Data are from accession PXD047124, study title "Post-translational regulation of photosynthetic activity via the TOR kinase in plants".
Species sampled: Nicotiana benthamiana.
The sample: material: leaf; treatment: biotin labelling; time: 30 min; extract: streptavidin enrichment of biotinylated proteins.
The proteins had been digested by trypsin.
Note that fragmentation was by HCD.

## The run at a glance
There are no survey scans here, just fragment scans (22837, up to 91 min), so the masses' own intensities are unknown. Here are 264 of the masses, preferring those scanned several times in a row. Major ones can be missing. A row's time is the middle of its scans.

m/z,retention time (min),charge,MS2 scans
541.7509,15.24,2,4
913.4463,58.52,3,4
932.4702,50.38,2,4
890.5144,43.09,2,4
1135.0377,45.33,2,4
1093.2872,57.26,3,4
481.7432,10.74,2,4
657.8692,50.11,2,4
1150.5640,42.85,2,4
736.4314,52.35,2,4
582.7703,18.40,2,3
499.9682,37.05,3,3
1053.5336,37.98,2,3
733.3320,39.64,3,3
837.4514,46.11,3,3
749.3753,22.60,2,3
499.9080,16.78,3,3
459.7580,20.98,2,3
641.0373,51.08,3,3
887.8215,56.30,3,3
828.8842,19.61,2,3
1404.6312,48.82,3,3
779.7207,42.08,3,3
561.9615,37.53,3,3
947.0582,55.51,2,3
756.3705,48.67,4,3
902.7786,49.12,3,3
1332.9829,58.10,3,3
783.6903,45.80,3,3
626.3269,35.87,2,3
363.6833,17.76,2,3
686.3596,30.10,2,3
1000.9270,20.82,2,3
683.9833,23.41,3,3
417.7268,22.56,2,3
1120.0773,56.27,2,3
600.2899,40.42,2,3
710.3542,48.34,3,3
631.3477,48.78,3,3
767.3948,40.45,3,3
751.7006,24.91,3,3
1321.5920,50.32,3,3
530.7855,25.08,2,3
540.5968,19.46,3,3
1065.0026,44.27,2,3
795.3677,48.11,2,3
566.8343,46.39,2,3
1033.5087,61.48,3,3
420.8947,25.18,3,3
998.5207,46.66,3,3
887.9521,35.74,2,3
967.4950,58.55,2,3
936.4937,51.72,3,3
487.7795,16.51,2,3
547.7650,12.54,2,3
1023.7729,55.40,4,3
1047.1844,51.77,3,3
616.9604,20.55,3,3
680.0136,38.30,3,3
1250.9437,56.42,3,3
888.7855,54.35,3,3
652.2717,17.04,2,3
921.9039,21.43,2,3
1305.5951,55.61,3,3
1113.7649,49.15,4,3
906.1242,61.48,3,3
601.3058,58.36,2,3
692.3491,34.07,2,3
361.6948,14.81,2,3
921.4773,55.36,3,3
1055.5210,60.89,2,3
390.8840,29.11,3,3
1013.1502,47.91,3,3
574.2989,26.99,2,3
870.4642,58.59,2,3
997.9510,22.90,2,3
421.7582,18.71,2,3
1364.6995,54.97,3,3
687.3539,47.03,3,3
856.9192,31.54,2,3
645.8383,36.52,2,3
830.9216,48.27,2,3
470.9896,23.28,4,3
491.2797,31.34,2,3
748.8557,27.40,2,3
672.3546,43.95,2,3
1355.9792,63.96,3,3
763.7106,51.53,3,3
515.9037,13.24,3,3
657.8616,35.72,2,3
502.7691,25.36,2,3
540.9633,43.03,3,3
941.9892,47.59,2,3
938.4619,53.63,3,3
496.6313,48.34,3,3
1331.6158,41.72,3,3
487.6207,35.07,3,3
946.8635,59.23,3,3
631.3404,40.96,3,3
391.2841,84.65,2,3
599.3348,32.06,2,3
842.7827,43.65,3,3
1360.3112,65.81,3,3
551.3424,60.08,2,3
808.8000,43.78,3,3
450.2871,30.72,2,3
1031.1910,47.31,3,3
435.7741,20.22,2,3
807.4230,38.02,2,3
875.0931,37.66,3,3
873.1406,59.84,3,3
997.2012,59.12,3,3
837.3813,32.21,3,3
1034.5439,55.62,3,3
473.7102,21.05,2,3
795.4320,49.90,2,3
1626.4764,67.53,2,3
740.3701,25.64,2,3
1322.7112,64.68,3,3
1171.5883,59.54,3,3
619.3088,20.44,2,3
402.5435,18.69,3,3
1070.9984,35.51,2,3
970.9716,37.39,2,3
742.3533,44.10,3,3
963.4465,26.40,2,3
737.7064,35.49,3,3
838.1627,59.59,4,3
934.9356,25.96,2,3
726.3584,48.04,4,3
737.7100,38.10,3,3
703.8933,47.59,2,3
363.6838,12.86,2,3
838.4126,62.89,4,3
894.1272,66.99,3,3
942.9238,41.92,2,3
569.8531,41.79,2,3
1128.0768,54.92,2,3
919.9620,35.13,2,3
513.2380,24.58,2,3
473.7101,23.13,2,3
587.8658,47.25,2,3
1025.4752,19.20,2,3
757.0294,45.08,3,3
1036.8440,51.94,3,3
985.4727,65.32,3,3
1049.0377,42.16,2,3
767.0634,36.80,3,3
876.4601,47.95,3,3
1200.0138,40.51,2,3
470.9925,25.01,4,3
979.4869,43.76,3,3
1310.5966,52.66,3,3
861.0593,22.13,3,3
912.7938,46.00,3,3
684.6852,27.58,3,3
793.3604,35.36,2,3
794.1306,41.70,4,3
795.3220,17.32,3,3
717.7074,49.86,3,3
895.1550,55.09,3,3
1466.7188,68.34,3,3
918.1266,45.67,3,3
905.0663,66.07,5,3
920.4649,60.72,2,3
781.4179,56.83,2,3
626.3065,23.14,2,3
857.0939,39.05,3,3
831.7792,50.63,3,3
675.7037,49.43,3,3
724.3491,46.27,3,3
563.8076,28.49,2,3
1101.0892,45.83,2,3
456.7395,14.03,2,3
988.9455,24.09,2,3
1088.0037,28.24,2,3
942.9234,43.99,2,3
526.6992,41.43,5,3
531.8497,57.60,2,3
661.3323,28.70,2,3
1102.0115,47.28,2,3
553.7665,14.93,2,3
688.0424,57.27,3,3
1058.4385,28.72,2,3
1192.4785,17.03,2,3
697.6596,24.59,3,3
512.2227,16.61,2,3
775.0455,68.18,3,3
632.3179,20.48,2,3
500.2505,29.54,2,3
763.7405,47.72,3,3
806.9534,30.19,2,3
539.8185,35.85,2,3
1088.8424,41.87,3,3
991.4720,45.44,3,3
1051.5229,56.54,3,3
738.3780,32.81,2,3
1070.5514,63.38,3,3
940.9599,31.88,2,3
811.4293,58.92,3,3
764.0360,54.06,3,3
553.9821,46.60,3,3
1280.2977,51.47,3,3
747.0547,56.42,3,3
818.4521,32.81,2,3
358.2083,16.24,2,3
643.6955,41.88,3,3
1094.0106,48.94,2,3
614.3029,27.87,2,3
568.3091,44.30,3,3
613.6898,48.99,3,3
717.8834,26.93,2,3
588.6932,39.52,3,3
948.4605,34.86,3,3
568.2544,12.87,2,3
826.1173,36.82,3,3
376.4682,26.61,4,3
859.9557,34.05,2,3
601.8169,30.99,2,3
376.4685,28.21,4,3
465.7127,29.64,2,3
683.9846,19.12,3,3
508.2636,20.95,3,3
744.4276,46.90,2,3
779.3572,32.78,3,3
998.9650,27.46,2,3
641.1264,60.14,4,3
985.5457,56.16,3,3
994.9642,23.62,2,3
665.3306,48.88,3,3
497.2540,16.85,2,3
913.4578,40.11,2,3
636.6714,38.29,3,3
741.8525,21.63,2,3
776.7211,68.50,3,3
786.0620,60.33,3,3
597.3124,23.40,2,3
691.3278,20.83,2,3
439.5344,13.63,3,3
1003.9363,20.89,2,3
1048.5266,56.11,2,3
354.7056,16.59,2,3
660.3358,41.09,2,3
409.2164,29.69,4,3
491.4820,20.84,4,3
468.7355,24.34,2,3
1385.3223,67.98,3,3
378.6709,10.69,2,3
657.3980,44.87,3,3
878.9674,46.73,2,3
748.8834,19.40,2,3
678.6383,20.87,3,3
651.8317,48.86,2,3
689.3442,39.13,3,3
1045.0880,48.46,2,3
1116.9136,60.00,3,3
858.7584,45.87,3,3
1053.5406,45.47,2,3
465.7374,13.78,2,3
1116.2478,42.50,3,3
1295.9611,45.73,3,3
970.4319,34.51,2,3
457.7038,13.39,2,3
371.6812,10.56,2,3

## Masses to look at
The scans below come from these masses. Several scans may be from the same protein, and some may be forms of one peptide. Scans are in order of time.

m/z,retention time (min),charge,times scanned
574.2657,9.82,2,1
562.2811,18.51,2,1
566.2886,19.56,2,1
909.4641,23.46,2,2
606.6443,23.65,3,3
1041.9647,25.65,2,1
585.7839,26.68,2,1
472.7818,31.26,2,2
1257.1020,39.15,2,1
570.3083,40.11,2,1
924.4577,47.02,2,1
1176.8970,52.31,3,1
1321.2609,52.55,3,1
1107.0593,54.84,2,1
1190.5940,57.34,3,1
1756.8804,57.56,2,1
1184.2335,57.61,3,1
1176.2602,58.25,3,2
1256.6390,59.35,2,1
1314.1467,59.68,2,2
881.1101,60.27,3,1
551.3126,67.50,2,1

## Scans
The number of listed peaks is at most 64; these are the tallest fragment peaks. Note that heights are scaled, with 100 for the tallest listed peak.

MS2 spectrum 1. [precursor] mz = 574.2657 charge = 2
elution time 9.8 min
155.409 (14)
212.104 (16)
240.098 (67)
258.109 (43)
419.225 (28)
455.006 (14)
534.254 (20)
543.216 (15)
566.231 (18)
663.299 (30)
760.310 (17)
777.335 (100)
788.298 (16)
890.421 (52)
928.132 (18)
Annotated peaks: b_2-H2O (240.098); b_2 (258.109); y_4 (419.225); y_5 (534.254); y_6 (663.299); y_7-NH3 (760.310); y_7 (777.335); y_8 (890.421)
Possible peptides: {"EQLNEDFPVG": 0.99}

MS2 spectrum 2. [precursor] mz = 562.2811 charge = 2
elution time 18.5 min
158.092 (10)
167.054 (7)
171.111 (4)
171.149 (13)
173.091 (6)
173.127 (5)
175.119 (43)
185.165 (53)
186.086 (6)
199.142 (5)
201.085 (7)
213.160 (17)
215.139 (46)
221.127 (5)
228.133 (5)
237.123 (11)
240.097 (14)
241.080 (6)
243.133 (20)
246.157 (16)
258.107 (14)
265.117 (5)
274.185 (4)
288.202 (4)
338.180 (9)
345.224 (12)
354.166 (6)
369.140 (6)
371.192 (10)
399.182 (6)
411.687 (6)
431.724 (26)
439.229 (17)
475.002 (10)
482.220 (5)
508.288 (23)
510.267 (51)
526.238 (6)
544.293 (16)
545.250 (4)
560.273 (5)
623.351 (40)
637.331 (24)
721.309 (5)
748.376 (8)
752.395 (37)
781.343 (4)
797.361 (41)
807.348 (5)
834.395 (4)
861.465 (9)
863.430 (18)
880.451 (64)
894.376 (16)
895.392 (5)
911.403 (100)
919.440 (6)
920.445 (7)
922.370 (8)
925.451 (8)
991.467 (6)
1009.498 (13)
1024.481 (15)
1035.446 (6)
Annotated peaks: y_1-NH3 (158.092); y_1 (175.119); a_2 (185.165); b_2 (213.160); y_2 (274.185); y_3 (345.224); y_6++ (399.182); y_4 (508.288); y_5 (637.331); y_6 (797.361); y_7-NH3 (894.376); y_7 (911.403); y_8 (1024.481)
Possible peptides: {"VLNC[Carbamidomethyl]EYAVR": 0.99}
Likely interfering peptide: LEQEIATYR (2+), giving b_2 (243.133); y_2 (338.180); b_3 (371.192); y_3 (439.229); y_4 (510.267); y_5 (623.351); y_6 (752.395); y_7 (880.451); y_8 (1009.498)

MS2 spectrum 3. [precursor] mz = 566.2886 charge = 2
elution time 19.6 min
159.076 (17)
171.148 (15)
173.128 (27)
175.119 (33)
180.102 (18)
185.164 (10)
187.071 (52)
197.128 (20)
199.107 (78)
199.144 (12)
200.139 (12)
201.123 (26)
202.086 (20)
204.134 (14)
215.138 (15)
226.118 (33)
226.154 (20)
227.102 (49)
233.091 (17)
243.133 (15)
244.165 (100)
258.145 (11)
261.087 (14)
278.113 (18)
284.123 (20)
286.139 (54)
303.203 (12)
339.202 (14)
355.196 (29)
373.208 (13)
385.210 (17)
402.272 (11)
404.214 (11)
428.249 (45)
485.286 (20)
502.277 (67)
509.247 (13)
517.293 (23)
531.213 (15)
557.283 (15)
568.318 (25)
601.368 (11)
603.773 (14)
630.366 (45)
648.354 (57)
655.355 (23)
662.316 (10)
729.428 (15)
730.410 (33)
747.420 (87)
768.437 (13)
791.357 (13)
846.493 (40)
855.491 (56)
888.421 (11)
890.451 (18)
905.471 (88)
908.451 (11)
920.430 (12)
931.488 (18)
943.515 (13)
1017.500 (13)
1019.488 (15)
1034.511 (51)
Annotated peaks: a_2 (199.107); y_2-H2O (226.154); b_2 (227.102); y_2 (244.165); b_3 (284.123); y_3-H2O (355.196); y_3 (373.208); y_10-NH3++ (509.247); p-H2O++ (557.283); y_9 (905.471); y_10 (1034.511)
Possible peptides: {"PEGTGGFIEPK": 0.99}

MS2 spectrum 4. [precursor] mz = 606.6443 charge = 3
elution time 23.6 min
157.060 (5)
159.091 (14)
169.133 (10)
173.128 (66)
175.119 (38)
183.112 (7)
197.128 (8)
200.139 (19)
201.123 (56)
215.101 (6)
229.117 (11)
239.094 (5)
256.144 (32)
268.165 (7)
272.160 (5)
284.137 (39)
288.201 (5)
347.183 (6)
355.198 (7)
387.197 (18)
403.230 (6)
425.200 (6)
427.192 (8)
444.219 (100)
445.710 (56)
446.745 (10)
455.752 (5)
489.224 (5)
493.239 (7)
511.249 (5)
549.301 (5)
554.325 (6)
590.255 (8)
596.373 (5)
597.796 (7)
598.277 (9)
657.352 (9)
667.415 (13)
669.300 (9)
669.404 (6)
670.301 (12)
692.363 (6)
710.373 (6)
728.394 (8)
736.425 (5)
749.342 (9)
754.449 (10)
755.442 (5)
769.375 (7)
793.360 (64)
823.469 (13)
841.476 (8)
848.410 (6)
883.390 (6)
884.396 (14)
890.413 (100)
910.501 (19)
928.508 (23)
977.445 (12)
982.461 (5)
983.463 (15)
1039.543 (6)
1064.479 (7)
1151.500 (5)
Annotated peaks: imm W (159.091); int. PV-CO (169.133); a_2 (173.128); y_1 (175.119); b_2-H2O (183.112); int. PV (197.128); int. AK (200.139); b_2 (201.123); int. PW-CO (256.144); int. PVA (268.165); b_3 (272.160); int. PW (284.137); int. PVAS (355.198); y_3 (387.197); y_4-NH3 (427.192); y_4 (444.219); y_7++ (445.710); b_10-H2O++ (455.752); y_8++ (489.224); y_5-NH3 (590.255); b_6 (596.373); b_7 (667.415); b_8 (754.449); y_6 (793.360); b_9-H2O (823.469); b_9 (841.476); y_7 (890.413); b_10-H2O (910.501); b_10 (928.508); y_8 (977.445); y_9 (1064.479); y_10 (1151.500)
Possible peptides: {"TVAKPVASSSPWYGPDR": 0.99}

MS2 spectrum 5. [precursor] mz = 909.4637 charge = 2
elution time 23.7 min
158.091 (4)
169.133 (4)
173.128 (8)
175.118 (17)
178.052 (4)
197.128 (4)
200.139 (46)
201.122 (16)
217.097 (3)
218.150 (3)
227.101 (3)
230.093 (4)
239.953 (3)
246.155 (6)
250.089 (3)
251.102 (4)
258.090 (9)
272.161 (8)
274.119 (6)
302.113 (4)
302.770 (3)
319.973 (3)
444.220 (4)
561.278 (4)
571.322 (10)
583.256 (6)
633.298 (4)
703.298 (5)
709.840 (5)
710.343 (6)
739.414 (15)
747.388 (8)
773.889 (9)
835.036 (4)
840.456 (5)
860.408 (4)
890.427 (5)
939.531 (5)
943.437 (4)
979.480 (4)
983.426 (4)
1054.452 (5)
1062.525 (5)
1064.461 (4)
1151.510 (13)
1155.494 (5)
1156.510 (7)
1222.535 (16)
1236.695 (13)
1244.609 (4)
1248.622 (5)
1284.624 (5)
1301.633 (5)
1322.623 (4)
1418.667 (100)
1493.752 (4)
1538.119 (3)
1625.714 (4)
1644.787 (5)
The same neutral mass as scan 4, at another charge and at about the same time. Shared peaks include that scan's b_2, b_3, y_1, y_4, y_7, y_9 and y_10.
Annotated peaks: y_1-NH3 (158.091); int. PV-CO (169.133); a_2 (173.128); y_1 (175.118); int. PV (197.128); int. AK (200.139); b_2 (201.122); b_3 (272.161); y_4 (444.220); y_13++ (709.840); y_13++ isotope (710.343); y_14++ (773.889); y_7 (890.427); y_9 (1064.461); y_10 (1151.510); y_11 (1222.535); y_13 (1418.667)
Possible peptides: {"TVAKPVASSSPWYGPDR": 0.99}

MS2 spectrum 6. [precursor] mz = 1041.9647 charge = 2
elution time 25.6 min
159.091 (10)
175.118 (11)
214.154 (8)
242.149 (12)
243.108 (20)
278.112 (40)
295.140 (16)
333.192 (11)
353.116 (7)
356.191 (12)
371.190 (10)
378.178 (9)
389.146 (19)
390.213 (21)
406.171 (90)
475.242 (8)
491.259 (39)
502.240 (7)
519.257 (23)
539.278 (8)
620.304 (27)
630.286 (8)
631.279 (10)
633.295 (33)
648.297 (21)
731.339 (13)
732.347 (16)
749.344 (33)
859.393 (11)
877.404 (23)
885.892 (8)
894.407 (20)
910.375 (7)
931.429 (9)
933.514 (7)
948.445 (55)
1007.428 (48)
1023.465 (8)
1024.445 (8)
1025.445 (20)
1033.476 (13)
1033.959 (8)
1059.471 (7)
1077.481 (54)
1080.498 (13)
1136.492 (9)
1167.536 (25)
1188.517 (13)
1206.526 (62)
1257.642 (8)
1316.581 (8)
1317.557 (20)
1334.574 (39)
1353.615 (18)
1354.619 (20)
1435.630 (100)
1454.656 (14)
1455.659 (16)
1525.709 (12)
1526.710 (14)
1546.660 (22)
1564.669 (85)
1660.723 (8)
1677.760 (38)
Annotated peaks: imm W (159.091); int. QL-CO (214.154); int. QL (242.149); int. NQ (243.108); b_2 (278.112); y_2 (333.192); int. NQL (356.191); int. QLE (371.190); a_3 (378.178); b_3-NH3 (389.146); y_3 (390.213); b_3 (406.171); y_4 (491.259); b_4 (519.257); y_5 (620.304); b_5-H2O (630.286); b_5-NH3 (631.279); b_5 (648.297); b_6-H2O (731.339); b_6 (749.344); b_7-H2O (859.393); b_7 (877.404); y_15-H2O++ (894.407); y_8 (948.445); y_9-H2O (1059.471); y_9 (1077.481); b_10-H2O (1188.517); b_10 (1206.526); b_11-H2O (1316.581); b_11-NH3 (1317.557); b_11 (1334.574); y_12 (1435.630); y_13-H2O (1546.660); y_13 (1564.669); y_14-NH3 (1660.723); y_14 (1677.760)
Possible peptides: {"YNQLETQEEAQEETGWK": 0.99}

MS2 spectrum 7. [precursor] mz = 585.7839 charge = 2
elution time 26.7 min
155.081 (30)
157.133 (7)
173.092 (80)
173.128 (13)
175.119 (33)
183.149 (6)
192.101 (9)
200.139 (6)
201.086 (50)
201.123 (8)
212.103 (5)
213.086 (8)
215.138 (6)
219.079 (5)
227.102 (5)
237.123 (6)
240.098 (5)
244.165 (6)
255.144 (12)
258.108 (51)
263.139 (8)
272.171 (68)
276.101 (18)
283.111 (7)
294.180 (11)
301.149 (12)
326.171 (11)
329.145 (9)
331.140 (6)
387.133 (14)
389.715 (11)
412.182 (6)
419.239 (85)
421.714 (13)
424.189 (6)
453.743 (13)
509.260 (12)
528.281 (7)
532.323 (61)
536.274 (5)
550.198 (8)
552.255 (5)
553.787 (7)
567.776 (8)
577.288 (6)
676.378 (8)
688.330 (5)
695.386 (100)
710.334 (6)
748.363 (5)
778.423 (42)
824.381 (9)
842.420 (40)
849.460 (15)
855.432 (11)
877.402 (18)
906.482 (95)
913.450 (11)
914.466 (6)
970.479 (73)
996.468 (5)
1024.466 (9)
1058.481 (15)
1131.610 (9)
Annotated peaks: a_2 (173.092); y_1 (175.119); b_2 (201.086); int. AM[Oxidation] (219.079); b_3-H2O (240.098); y_2-NH3 (255.144); b_3 (258.108); y_2 (272.171); int. GAM[Oxidation] (276.101); a_4 (301.149); b_4 (329.145); y_6-CH4SO++ (389.715); b_5-CH4SO (412.182); y_3 (419.239); y_6++ (421.714); int. M[Oxidation]YL (424.189); y_4 (532.323); p-CH4SO++ (553.787); b_7-CH4SO (688.330); y_5 (695.386); y_6-CH4SO (778.423); y_6 (842.420); y_7-CH4SO (849.460); y_8-CH4SO (906.482); y_7 (913.450); y_8 (970.479)
Possible peptides: {"AEGAM[Oxidation]YLFPR": 0.99}
Likely interfering peptide: DSIFREEFK (2+), giving y_2 (294.180); b_6 (748.363); y_6 (855.432); b_7 (877.402); b_8 (1024.466)

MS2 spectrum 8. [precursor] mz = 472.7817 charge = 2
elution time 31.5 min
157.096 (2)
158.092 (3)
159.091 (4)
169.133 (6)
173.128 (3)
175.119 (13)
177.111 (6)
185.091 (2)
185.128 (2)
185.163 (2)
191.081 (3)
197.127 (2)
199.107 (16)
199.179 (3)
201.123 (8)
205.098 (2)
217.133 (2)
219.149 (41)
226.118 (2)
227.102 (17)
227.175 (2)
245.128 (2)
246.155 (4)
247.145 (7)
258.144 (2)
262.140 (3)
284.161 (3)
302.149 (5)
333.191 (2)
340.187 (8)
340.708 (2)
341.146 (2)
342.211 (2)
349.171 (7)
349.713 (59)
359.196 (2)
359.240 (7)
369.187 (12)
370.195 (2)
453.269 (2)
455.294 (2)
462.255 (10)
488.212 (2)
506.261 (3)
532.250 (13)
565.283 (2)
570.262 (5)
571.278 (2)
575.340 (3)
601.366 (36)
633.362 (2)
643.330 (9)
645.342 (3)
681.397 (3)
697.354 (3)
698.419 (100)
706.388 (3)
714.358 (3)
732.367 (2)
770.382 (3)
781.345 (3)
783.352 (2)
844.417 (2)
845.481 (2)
Annotated peaks: y_1-NH3 (158.092); y_1 (175.119); int. LA (185.128); int. PE-CO (199.107); int. LL-CO (199.179); int. FP-CO (217.133); a_2 (219.149); int. PE (227.102); int. LL (227.175); int. FP (245.128); y_2 (246.155); b_2 (247.145); int. PEL (340.187); y_6-H2O++ (340.708); y_3-NH3 (342.211); y_6++ (349.713); y_3 (359.240); int. PELL (453.269); y_4-NH3 (455.294); y_5 (601.366); b_6-H2O (681.397); y_6 (698.419); y_7 (845.481)
Possible peptides: {"VFPELLAR": 0.99}

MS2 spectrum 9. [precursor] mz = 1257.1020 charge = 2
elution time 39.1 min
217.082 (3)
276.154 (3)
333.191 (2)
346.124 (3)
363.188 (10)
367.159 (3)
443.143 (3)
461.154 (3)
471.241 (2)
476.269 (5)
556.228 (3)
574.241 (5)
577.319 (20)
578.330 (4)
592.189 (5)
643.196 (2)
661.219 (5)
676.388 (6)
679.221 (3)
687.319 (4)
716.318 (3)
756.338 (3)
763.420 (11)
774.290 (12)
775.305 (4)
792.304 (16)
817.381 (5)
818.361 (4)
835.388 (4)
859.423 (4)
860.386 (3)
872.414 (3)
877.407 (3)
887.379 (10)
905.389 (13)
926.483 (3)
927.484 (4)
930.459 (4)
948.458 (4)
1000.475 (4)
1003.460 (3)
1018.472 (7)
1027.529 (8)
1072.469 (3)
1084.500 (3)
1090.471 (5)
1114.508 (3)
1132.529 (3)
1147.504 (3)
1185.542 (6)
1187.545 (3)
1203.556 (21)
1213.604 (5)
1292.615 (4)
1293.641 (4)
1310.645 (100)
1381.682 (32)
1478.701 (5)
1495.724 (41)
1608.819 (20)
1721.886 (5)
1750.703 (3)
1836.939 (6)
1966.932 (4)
Annotated peaks: int. SE (217.082); y_2 (276.154); int. SEE (346.124); y_3 (363.188); int. SEED (461.154); int. EDLL (471.241); y_4 (476.269); y_5 (577.319); y_6 (676.388); y_7 (763.420); b_7-H2O (774.290); b_7 (792.304); b_8-H2O (887.379); b_8 (905.389); y_8 (926.483); b_9-H2O (1000.475); b_9 (1018.472); y_9 (1027.529); b_10-H2O (1114.508); b_10 (1132.529); b_11-H2O (1185.542); b_11 (1203.556); y_11 (1213.604); y_12-H2O (1292.615); y_12-NH3 (1293.641); y_12 (1310.645); y_13 (1381.682); y_14-NH3 (1478.701); y_14 (1495.724); y_15 (1608.819); y_16 (1721.886); y_17 (1836.939)
Possible peptides: {"ISMSEEDLLNAPGETYSVTLSEK": 0.99}

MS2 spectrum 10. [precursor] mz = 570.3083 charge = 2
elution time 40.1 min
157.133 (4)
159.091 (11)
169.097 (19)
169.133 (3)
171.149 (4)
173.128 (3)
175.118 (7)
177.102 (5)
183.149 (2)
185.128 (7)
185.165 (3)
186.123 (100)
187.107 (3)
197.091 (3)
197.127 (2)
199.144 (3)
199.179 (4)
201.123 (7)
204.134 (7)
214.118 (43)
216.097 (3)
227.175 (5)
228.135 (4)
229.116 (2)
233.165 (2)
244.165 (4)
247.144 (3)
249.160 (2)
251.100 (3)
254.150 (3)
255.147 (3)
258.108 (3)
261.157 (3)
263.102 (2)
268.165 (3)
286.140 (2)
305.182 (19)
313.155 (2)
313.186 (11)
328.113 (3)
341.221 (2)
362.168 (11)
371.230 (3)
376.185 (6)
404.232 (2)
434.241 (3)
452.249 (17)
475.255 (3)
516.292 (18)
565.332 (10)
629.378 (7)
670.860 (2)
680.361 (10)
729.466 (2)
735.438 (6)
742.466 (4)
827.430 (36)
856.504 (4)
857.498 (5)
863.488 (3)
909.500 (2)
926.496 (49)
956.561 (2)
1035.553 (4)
Annotated peaks: int. VV-CO (171.149); a_2 (186.123); y_2-NH3 (187.107); b_2-NH3 (197.091); int. VV (199.144); int. DI-CO (201.123); y_2 (204.134); b_2 (214.118); int. DI (229.116); int. IF-CO (233.165); int. VF (247.144); int. IF (261.157); int. FD (263.102); y_3 (305.182); b_3 (313.186); int. VFD (362.168); int. FDI (376.185); y_4-H2O (434.241); y_4 (452.249); int. VFDI (475.255); y_5 (565.332); y_6 (680.361); y_7 (827.430); y_8 (926.496)
Possible peptides: {"NVVFDIFTGK": 0.99}

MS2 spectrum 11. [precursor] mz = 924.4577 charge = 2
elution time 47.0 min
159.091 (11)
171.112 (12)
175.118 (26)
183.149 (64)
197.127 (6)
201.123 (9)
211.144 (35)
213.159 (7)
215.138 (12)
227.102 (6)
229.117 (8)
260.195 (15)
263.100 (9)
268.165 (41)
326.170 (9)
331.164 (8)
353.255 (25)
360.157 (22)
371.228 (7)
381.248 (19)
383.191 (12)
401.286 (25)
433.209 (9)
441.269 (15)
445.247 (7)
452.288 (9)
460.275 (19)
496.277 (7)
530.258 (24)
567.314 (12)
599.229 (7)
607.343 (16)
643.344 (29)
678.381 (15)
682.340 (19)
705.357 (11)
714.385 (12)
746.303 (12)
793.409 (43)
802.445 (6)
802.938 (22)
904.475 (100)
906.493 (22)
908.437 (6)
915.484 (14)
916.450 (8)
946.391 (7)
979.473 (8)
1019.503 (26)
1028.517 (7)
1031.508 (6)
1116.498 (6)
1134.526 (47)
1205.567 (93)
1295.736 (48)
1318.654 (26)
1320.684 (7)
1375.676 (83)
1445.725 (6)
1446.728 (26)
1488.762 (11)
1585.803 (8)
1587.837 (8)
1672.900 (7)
Annotated peaks: int. LG (171.112); int. PL-CO (183.149); int. PL (211.144); int. PE (227.102); y_2 (260.195); b_2 (263.100); int. PLG (268.165); int. DPL (326.170); b_3 (360.157); y_3-H2O (371.228); int. PLGL (381.248); int. DPLG (383.191); int. PLGLA (452.288); y_4 (460.275); b_5 (530.258); int. PLGLAD (567.314); y_5 (607.343); b_6 (643.344); y_6 (678.381); b_7 (714.385); y_15++ (793.409); y_8 (904.475); y_9 (1019.503); y_10 (1134.526); y_11 (1205.567); y_12 (1318.654); y_13 (1375.676); y_14 (1488.762); y_15 (1585.803)
Possible peptides: {"FDPLGLADDPEAFAELK": 0.99}

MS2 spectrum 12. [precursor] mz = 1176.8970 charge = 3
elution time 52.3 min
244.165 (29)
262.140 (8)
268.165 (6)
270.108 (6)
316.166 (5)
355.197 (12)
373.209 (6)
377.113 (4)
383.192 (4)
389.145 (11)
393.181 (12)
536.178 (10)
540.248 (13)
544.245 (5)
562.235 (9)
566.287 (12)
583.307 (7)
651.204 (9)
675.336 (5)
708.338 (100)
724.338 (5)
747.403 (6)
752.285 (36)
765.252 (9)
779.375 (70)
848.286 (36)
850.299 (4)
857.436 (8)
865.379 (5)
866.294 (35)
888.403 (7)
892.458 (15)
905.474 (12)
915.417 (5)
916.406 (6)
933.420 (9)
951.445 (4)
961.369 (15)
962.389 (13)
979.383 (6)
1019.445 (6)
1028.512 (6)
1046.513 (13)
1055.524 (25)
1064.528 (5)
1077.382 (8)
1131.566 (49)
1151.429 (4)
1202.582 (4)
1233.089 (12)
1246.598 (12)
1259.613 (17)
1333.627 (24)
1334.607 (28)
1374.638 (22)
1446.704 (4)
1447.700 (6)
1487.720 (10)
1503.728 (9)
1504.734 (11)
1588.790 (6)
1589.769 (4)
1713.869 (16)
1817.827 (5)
Compared with scan 3, this peptide measures about 2397.11 Da heavier. The peaks in common include scan 3's y_2, y_3 and y_9.
Annotated peaks: y_2 (244.165); int. LPG (268.165); int. PGD (270.108); y_3-H2O (355.197); y_3 (373.209); int. LPGD (383.192); y_11++ (566.287); int. PLGLSD (583.307); b_6-NH3 (675.336); y_7 (747.403); y_17++ (857.436); y_9 (905.474); b_9-H2O (933.420); b_9 (951.445); b_10-H2O (1046.513); b_10 (1064.528); y_11 (1131.566); y_24++ (1233.089); y_12 (1246.598); b_13 (1333.627); y_14 (1446.704); y_14 isotope (1447.700); y_15 (1503.728); y_15 isotope (1504.734); y_17 (1713.869)
Possible peptides: {"QSLSYLDGSLPGDYGFDPLGLSDPEGTGGFIEPK": 0.90}

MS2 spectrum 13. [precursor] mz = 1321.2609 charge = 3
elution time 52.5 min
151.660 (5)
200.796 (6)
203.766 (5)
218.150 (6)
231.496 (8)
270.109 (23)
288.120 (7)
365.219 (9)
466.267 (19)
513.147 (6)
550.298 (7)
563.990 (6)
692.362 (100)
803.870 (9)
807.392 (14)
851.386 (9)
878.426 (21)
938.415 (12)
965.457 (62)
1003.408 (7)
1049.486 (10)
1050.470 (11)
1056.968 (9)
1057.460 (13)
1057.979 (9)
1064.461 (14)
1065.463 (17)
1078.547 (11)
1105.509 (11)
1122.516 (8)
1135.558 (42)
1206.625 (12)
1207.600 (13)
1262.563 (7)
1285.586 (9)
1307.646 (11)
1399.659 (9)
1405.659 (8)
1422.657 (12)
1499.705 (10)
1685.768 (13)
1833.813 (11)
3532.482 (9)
Annotated peaks: y_2 (218.150); int. PGD (270.109); int. DTA (288.120); y_3 (365.219); y_4 (466.267); y_6 (692.362); y_7 (807.392); b_8 (851.386); y_8 (878.426); b_9 (938.415); y_9 (965.457); y_20++ (1049.486); y_10 (1078.547); b_11 (1122.516); y_11 (1135.558); b_12 (1285.586); y_13 (1307.646); y_14-NH3 (1405.659); y_14 (1422.657); b_14 (1499.705); y_35-NH3++ (1833.813)
Possible peptides: {"YLGPFSGESPSYLTSEFPGDYGWDTAGLSADPETFAK via the M+2 peak": 0.90}

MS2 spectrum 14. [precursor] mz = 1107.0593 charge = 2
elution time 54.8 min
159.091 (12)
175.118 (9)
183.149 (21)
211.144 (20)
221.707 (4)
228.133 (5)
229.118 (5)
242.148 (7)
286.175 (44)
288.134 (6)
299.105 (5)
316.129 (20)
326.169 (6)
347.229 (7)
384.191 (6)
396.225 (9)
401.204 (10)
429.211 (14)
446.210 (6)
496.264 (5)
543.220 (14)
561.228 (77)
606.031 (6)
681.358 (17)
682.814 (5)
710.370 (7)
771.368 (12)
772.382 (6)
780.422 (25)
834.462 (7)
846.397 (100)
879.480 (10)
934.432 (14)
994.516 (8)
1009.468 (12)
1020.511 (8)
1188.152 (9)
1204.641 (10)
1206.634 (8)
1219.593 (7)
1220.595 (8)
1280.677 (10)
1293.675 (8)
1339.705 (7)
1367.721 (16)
Annotated peaks: int. PL-CO (183.149); int. PL (211.144); b_3 (228.133); int. EV (229.118); y_3 (286.175); int. DPL (326.169); y_4 (401.204); int. PGGSFD (561.228); b_8 (681.358); b_9 (780.422); y_9 (846.397); b_10 (879.480); b_11 (994.516); y_10 (1009.468); b_13 (1204.641); y_12 (1219.593); y_12 isotope (1220.595); b_14 (1367.721)
Possible peptides: {"VAGGPLGEVVDPLYPGGSFDPLG": 0.90}

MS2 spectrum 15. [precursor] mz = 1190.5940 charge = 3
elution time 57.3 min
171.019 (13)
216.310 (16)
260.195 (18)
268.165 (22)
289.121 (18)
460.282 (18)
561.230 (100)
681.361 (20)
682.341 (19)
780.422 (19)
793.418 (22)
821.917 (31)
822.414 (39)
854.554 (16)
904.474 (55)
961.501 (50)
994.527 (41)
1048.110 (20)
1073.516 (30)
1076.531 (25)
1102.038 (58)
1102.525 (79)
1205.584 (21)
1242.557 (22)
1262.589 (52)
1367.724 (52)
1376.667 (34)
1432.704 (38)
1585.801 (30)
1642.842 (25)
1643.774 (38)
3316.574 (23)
Annotated peaks: y_2 (260.195); int. GPL (268.165); y_4 (460.282); int. PGGSFD (561.230); b_8 (681.361); b_9 (780.422); y_15++ (821.917); y_15++ isotope (822.414); y_8 (961.501); b_11 (994.527); y_9 (1076.531); y_21++ (1102.038); y_11 (1262.589); b_14 (1367.724); y_13 (1432.704); y_30-H2O++ (1585.801); y_15 (1642.842)
Possible peptides: {"VAGGPLGEVVDPLYPGGSFDPLGLADDPE[Carbamidomethyl]AFAELK": 0.25, "VAGGPLGEVVDPLYPGGSFDPLGLADD[Carbamidomethyl]PEAFAELK": 0.10}

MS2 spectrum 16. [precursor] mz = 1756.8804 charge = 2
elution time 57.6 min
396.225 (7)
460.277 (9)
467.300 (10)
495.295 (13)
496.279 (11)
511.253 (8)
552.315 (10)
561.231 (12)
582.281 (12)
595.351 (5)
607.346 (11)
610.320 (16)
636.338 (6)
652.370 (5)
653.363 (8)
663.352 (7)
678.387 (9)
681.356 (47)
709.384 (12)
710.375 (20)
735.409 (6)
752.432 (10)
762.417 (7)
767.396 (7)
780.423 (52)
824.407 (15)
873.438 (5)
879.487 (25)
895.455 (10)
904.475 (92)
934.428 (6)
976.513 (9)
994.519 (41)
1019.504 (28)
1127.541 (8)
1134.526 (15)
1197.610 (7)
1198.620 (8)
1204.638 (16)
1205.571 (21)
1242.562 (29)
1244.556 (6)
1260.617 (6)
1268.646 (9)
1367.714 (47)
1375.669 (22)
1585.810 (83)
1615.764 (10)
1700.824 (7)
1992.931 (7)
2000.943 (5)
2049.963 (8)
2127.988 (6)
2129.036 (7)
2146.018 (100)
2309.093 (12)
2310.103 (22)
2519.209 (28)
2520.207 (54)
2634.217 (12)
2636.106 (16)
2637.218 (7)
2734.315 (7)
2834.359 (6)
Against scan 14, this peptide measures about 1299.64 Da heavier. Shared peaks include scan 14's b_8, b_9, b_10, b_11, b_13 and b_14. Moved by the same mass: scan 14's y_3 to 1585.810 (y_15 here), y_4 to 1700.824 (y_16 here), y_9 to 2146.018 (y_21 here), y_10 to 2309.093 (y_22 here), y_12 to 2519.209 (y_24 here).
Annotated peaks: y_4 (460.277); a_6 (467.300); b_6 (495.295); int. PLGEV (496.279); b_7 (552.315); int. PGGSFD (561.231); y_5 (607.346); a_8 (653.363); b_8-H2O (663.352); y_6 (678.387); b_8 (681.356); a_9 (752.432); b_9-H2O (762.417); b_9 (780.423); b_10 (879.487); y_8 (904.475); b_11-H2O (976.513); b_11 (994.519); y_9 (1019.504); y_10 (1134.526); b_13 (1204.638); y_11 (1205.571); b_14 (1367.714); y_13 (1375.669); y_15 (1585.810); y_16 (1700.824); y_21-H2O (2127.988); y_21-NH3 (2129.036); y_21 (2146.018); y_22 (2309.093); y_22 isotope (2310.103); y_24 (2519.209); y_24 isotope (2520.207); y_25 (2634.217)
Possible peptides: {"VAGGPLGEVVDPLYPGGSFDPLGLADDPEAFAELK": 0.99}

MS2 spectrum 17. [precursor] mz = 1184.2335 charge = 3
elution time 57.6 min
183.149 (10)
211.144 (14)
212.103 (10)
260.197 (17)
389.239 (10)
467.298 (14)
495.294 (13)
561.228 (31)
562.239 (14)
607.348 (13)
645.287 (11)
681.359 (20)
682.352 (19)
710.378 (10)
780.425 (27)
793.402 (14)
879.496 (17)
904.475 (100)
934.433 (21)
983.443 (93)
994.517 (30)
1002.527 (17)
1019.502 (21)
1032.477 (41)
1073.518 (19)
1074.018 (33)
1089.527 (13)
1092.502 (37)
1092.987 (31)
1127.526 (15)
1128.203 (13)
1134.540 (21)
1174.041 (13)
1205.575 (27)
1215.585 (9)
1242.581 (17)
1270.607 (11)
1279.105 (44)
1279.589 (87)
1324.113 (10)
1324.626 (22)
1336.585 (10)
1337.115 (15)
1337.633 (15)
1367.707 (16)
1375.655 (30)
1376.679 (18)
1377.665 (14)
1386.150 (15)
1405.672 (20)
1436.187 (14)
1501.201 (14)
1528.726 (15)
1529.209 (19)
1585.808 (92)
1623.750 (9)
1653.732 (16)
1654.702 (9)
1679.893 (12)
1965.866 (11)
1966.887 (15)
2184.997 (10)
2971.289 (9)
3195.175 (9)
Annotated peaks: int. PL-CO (183.149); int. PL (211.144); int. GGP (212.103); y_2 (260.197); y_3 (389.239); a_6 (467.298); b_6 (495.294); y_5 (607.348); int. PEAFAE (645.287); b_8 (681.359); b_9 (780.425); y_15++ (793.402); b_10 (879.496); y_8 (904.475); y_17-H2O++ (934.433); b_11 (994.517); y_9 (1019.502); y_21++ (1092.502); y_10 (1134.540); y_22++ (1174.041); y_11 (1205.575); y_24++ (1279.105); y_25++ (1336.585); b_14 (1367.707); y_13 (1375.655); y_26++ (1386.150); y_29++ (1528.726); y_15 (1585.808); b_20 (1965.866)
Possible peptides: {"VAGGPLGEVVDPLYPGGSFDPLGLADDPEAFAELK and a calcium ion in place of two protons (+37.947 Da), position not fixed by the fragments": 0.40}

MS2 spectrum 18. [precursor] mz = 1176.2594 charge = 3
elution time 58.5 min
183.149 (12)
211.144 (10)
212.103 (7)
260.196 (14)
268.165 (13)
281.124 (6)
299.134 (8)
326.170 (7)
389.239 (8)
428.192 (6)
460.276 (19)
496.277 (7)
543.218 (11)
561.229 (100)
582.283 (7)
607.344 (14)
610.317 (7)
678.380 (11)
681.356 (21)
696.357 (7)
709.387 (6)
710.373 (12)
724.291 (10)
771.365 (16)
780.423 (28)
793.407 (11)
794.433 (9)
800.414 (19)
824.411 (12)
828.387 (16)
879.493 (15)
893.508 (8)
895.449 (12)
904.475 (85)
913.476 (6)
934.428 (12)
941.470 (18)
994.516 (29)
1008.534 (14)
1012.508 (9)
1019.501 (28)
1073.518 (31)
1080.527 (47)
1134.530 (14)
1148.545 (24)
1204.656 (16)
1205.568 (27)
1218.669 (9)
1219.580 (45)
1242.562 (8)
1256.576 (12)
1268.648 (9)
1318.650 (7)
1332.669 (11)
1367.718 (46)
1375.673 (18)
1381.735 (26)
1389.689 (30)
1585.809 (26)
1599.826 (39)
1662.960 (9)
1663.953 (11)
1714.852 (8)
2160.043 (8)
Annotated peaks: no ion series assigned
Possible peptides: not identified

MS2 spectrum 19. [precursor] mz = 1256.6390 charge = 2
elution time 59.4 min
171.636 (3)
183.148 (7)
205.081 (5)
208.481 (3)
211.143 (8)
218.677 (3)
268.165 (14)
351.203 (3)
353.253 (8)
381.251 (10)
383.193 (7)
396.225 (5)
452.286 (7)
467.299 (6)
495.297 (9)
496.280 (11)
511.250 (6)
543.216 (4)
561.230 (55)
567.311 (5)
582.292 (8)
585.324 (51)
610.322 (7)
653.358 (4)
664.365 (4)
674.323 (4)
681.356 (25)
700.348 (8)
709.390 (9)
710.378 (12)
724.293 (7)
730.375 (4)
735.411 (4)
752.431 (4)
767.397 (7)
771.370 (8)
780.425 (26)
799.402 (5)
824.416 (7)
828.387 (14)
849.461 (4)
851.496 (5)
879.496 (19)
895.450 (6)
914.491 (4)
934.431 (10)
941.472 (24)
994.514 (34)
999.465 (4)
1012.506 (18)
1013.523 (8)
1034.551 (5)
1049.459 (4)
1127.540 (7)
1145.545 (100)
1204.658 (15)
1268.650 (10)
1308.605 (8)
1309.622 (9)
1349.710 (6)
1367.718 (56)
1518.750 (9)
Relative to scan 14, this peptide measures about 299.16 Da heavier. Shared peaks include that scan's b_8, b_9, b_10, b_11, b_13 and b_14. Moved by the same mass: scan 14's y_3 to 585.324 (y_6 here), y_4 to 700.348 (y_7 here), y_9 to 1145.545 (y_12 here), y_10 to 1308.605 (y_13 here), y_12 to 1518.750 (y_15 here).
Annotated peaks: int. PL-CO (183.148); y_2 (205.081); int. PL (211.143); int. GPL (268.165); int. PLGL (381.251); int. DPLG (383.193); int. PLGLA (452.286); a_6 (467.299); b_6 (495.297); int. PGGSFD (561.230); y_6-H2O (567.311); y_6 (585.324); a_8 (653.358); b_8 (681.356); y_7 (700.348); a_9 (752.431); b_9 (780.425); a_10 (851.496); b_10 (879.496); b_11 (994.514); y_12-H2O (1127.540); y_12 (1145.545); b_13 (1204.658); y_13 (1308.605); b_14-H2O (1349.710); b_14 (1367.718); y_15 (1518.750)
Possible peptides: {"VAGGPLGEVVDPLYPGGSFDPLGLAD": 0.90}

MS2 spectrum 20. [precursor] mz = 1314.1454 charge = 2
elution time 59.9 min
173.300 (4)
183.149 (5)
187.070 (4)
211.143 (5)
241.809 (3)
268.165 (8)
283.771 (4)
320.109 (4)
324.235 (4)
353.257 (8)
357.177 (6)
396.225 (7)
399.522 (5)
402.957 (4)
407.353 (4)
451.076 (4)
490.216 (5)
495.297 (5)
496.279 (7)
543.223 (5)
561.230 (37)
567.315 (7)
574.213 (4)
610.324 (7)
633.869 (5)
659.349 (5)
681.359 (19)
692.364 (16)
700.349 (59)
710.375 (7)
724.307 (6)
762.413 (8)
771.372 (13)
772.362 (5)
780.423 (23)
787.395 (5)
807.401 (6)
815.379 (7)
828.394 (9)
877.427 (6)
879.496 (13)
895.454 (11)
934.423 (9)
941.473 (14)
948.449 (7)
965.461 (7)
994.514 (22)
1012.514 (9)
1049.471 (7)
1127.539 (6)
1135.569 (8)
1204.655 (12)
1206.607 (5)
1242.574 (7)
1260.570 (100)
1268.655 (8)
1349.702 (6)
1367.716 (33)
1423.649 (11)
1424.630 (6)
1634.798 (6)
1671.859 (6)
Relative to scan 19, this peptide measures about 115.01 Da heavier. The peaks in common include that scan's b_6, b_8, b_9, b_10, b_11, b_13 and b_14. Shifted by that mass: scan 19's y_6 to 700.349 (y_7 here), y_7 to 815.379 (y_8 here), y_12 to 1260.570 (y_13 here), y_13 to 1423.649 (y_14 here).
Annotated peaks: int. PL-CO (183.149); int. GE (187.070); int. PL (211.143); int. GPL (268.165); y_3 (320.109); int. GLAD (357.177); y_5 (490.216); b_6 (495.297); int. PLGEV (496.279); int. PGGSFD (561.230); int. PLGLAD (567.315); b_8 (681.359); y_7 (700.349); b_9-H2O (762.413); b_9 (780.423); y_8 (815.379); b_10 (879.496); b_11 (994.514); y_10 (1049.471); b_13 (1204.655); y_13-H2O (1242.574); y_13 (1260.570); b_14-H2O (1349.702); b_14 (1367.716); y_14 (1423.649)
Possible peptides: {"VAGGPLGEVVDPLYPGGSFDPLGLADD": 0.90}

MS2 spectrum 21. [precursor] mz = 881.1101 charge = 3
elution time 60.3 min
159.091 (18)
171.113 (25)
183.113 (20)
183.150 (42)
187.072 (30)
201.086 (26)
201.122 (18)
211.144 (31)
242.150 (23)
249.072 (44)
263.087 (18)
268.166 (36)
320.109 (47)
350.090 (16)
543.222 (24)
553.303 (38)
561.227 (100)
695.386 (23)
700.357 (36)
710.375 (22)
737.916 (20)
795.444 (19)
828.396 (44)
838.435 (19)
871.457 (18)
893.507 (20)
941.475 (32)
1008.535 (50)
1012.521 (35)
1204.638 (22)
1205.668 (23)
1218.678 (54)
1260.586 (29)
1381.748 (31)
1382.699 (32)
Annotated peaks: b_3 (242.150); y_2 (249.072); int. GPL (268.166); y_3 (320.109); b_8 (695.386); y_7 (700.357); b_10 (893.507); b_11 (1008.535); b_13 (1218.678); y_13 (1260.586); b_14 (1381.748)
Possible peptides: {"IAGGPLGEVVDPLYPGGSFDPLGLADD": 0.90}

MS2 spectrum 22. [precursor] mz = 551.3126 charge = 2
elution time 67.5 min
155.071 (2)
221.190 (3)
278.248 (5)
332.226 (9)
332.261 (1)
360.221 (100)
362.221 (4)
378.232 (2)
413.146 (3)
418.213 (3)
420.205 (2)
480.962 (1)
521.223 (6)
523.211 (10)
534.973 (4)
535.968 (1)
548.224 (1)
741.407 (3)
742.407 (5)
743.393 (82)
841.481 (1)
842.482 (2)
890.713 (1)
Annotated peaks: no ion series assigned
Possible peptides: no confident match

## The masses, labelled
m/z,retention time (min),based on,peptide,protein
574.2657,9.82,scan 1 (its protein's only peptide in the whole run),EQLNEDFPVG,a variant or close relative of RNA cytidine acetyltransferase (A0A1U7YH55) (rests on one peptide)
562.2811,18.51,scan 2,VLNC[Carbamidomethyl]EYAVR,alanine transaminase (A0A1U7XAD2)
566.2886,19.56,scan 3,PEGTGGFIEPK,"Chlorophyll a-b binding protein, chloroplastic (A0A1U7WVM3)"
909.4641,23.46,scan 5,TVAKPVASSSPWYGPDR,CAB21
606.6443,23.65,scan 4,TVAKPVASSSPWYGPDR,CAB21
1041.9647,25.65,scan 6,YNQLETQEEAQEETGWK,Transmembrane 9 superfamily member (A0A1U7VDB1)
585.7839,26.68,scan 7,AEGAM[Oxidation]YLFPR,alanine transaminase (A0A1U7XAD2)
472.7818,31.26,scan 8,VFPELLAR,CAB21 (or a close relative)
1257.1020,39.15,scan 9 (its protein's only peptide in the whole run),ISMSEEDLLNAPGETYSVTLSEK,a variant or close relative of Plastocyanin B'/B'' (P35477) (rests on one peptide)
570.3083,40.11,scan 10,NVVFDIFTGK,trans-cinnamate 4-monooxygenase (A0A1U7Y1U5)
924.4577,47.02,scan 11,FDPLGLADDPEAFAELK,a variant or close relative of CAB21
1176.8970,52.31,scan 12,QSLSYLDGSLPGDYGFDPLGLSDPEGTGGFIEPK,"Chlorophyll a-b binding protein, chloroplastic (A0A1U7WVM3)"
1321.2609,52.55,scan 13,YLGPFSGESPSYLTSEFPGDYGWDTAGLSADPETFAK via the M+2 peak,a variant or close relative of CAB21
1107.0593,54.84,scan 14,VAGGPLGEVVDPLYPGGSFDPLG,CAB21 (or a close relative)
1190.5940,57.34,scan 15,VAGGPLGEVVDPLYPGGSFDPLGLADDPE[Carbamidomethyl]AFAELK (only a guess),"a variant or close relative of CAB21, if the peptide is right"
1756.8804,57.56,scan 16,VAGGPLGEVVDPLYPGGSFDPLGLADDPEAFAELK,a variant or close relative of CAB21
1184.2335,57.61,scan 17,"VAGGPLGEVVDPLYPGGSFDPLGLADDPEAFAELK and a calcium ion in place of two protons (+37.947 Da), position not fixed by the fragments (only a guess)","a variant or close relative of CAB21, if the peptide is right"
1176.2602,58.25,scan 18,unknown,-
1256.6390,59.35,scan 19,VAGGPLGEVVDPLYPGGSFDPLGLAD,a variant or close relative of CAB21
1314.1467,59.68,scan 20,VAGGPLGEVVDPLYPGGSFDPLGLADD,a variant or close relative of CAB21
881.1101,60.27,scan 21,IAGGPLGEVVDPLYPGGSFDPLGLADD,a variant or close relative of CAB21
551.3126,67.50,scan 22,unknown,-

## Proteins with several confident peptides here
- Scans 2 and 7: 2 peptides of alanine transaminase (LOC104232014, A0A1U7XAD2, Nicotiana sylvestris). These scans cover residues 57-65 and 436-445 of its 525 residues.
- Scans 3 and 12: 2 peptides of Chlorophyll a-b binding protein, chloroplastic (LOC104232431, A0A1U7WVM3, Nicotiana sylvestris). These scans cover residues 61-94 of its 273 residues.
- Scans 4, 5, 8, 11, 13, 14, 16, 19, 20 and 21: 9 peptides of Chlorophyll a-b binding protein 21, chloroplastic (CAB21, P27493, Nicotiana tabacum) or of its close relatives. Scans 15 and 17 may belong here too.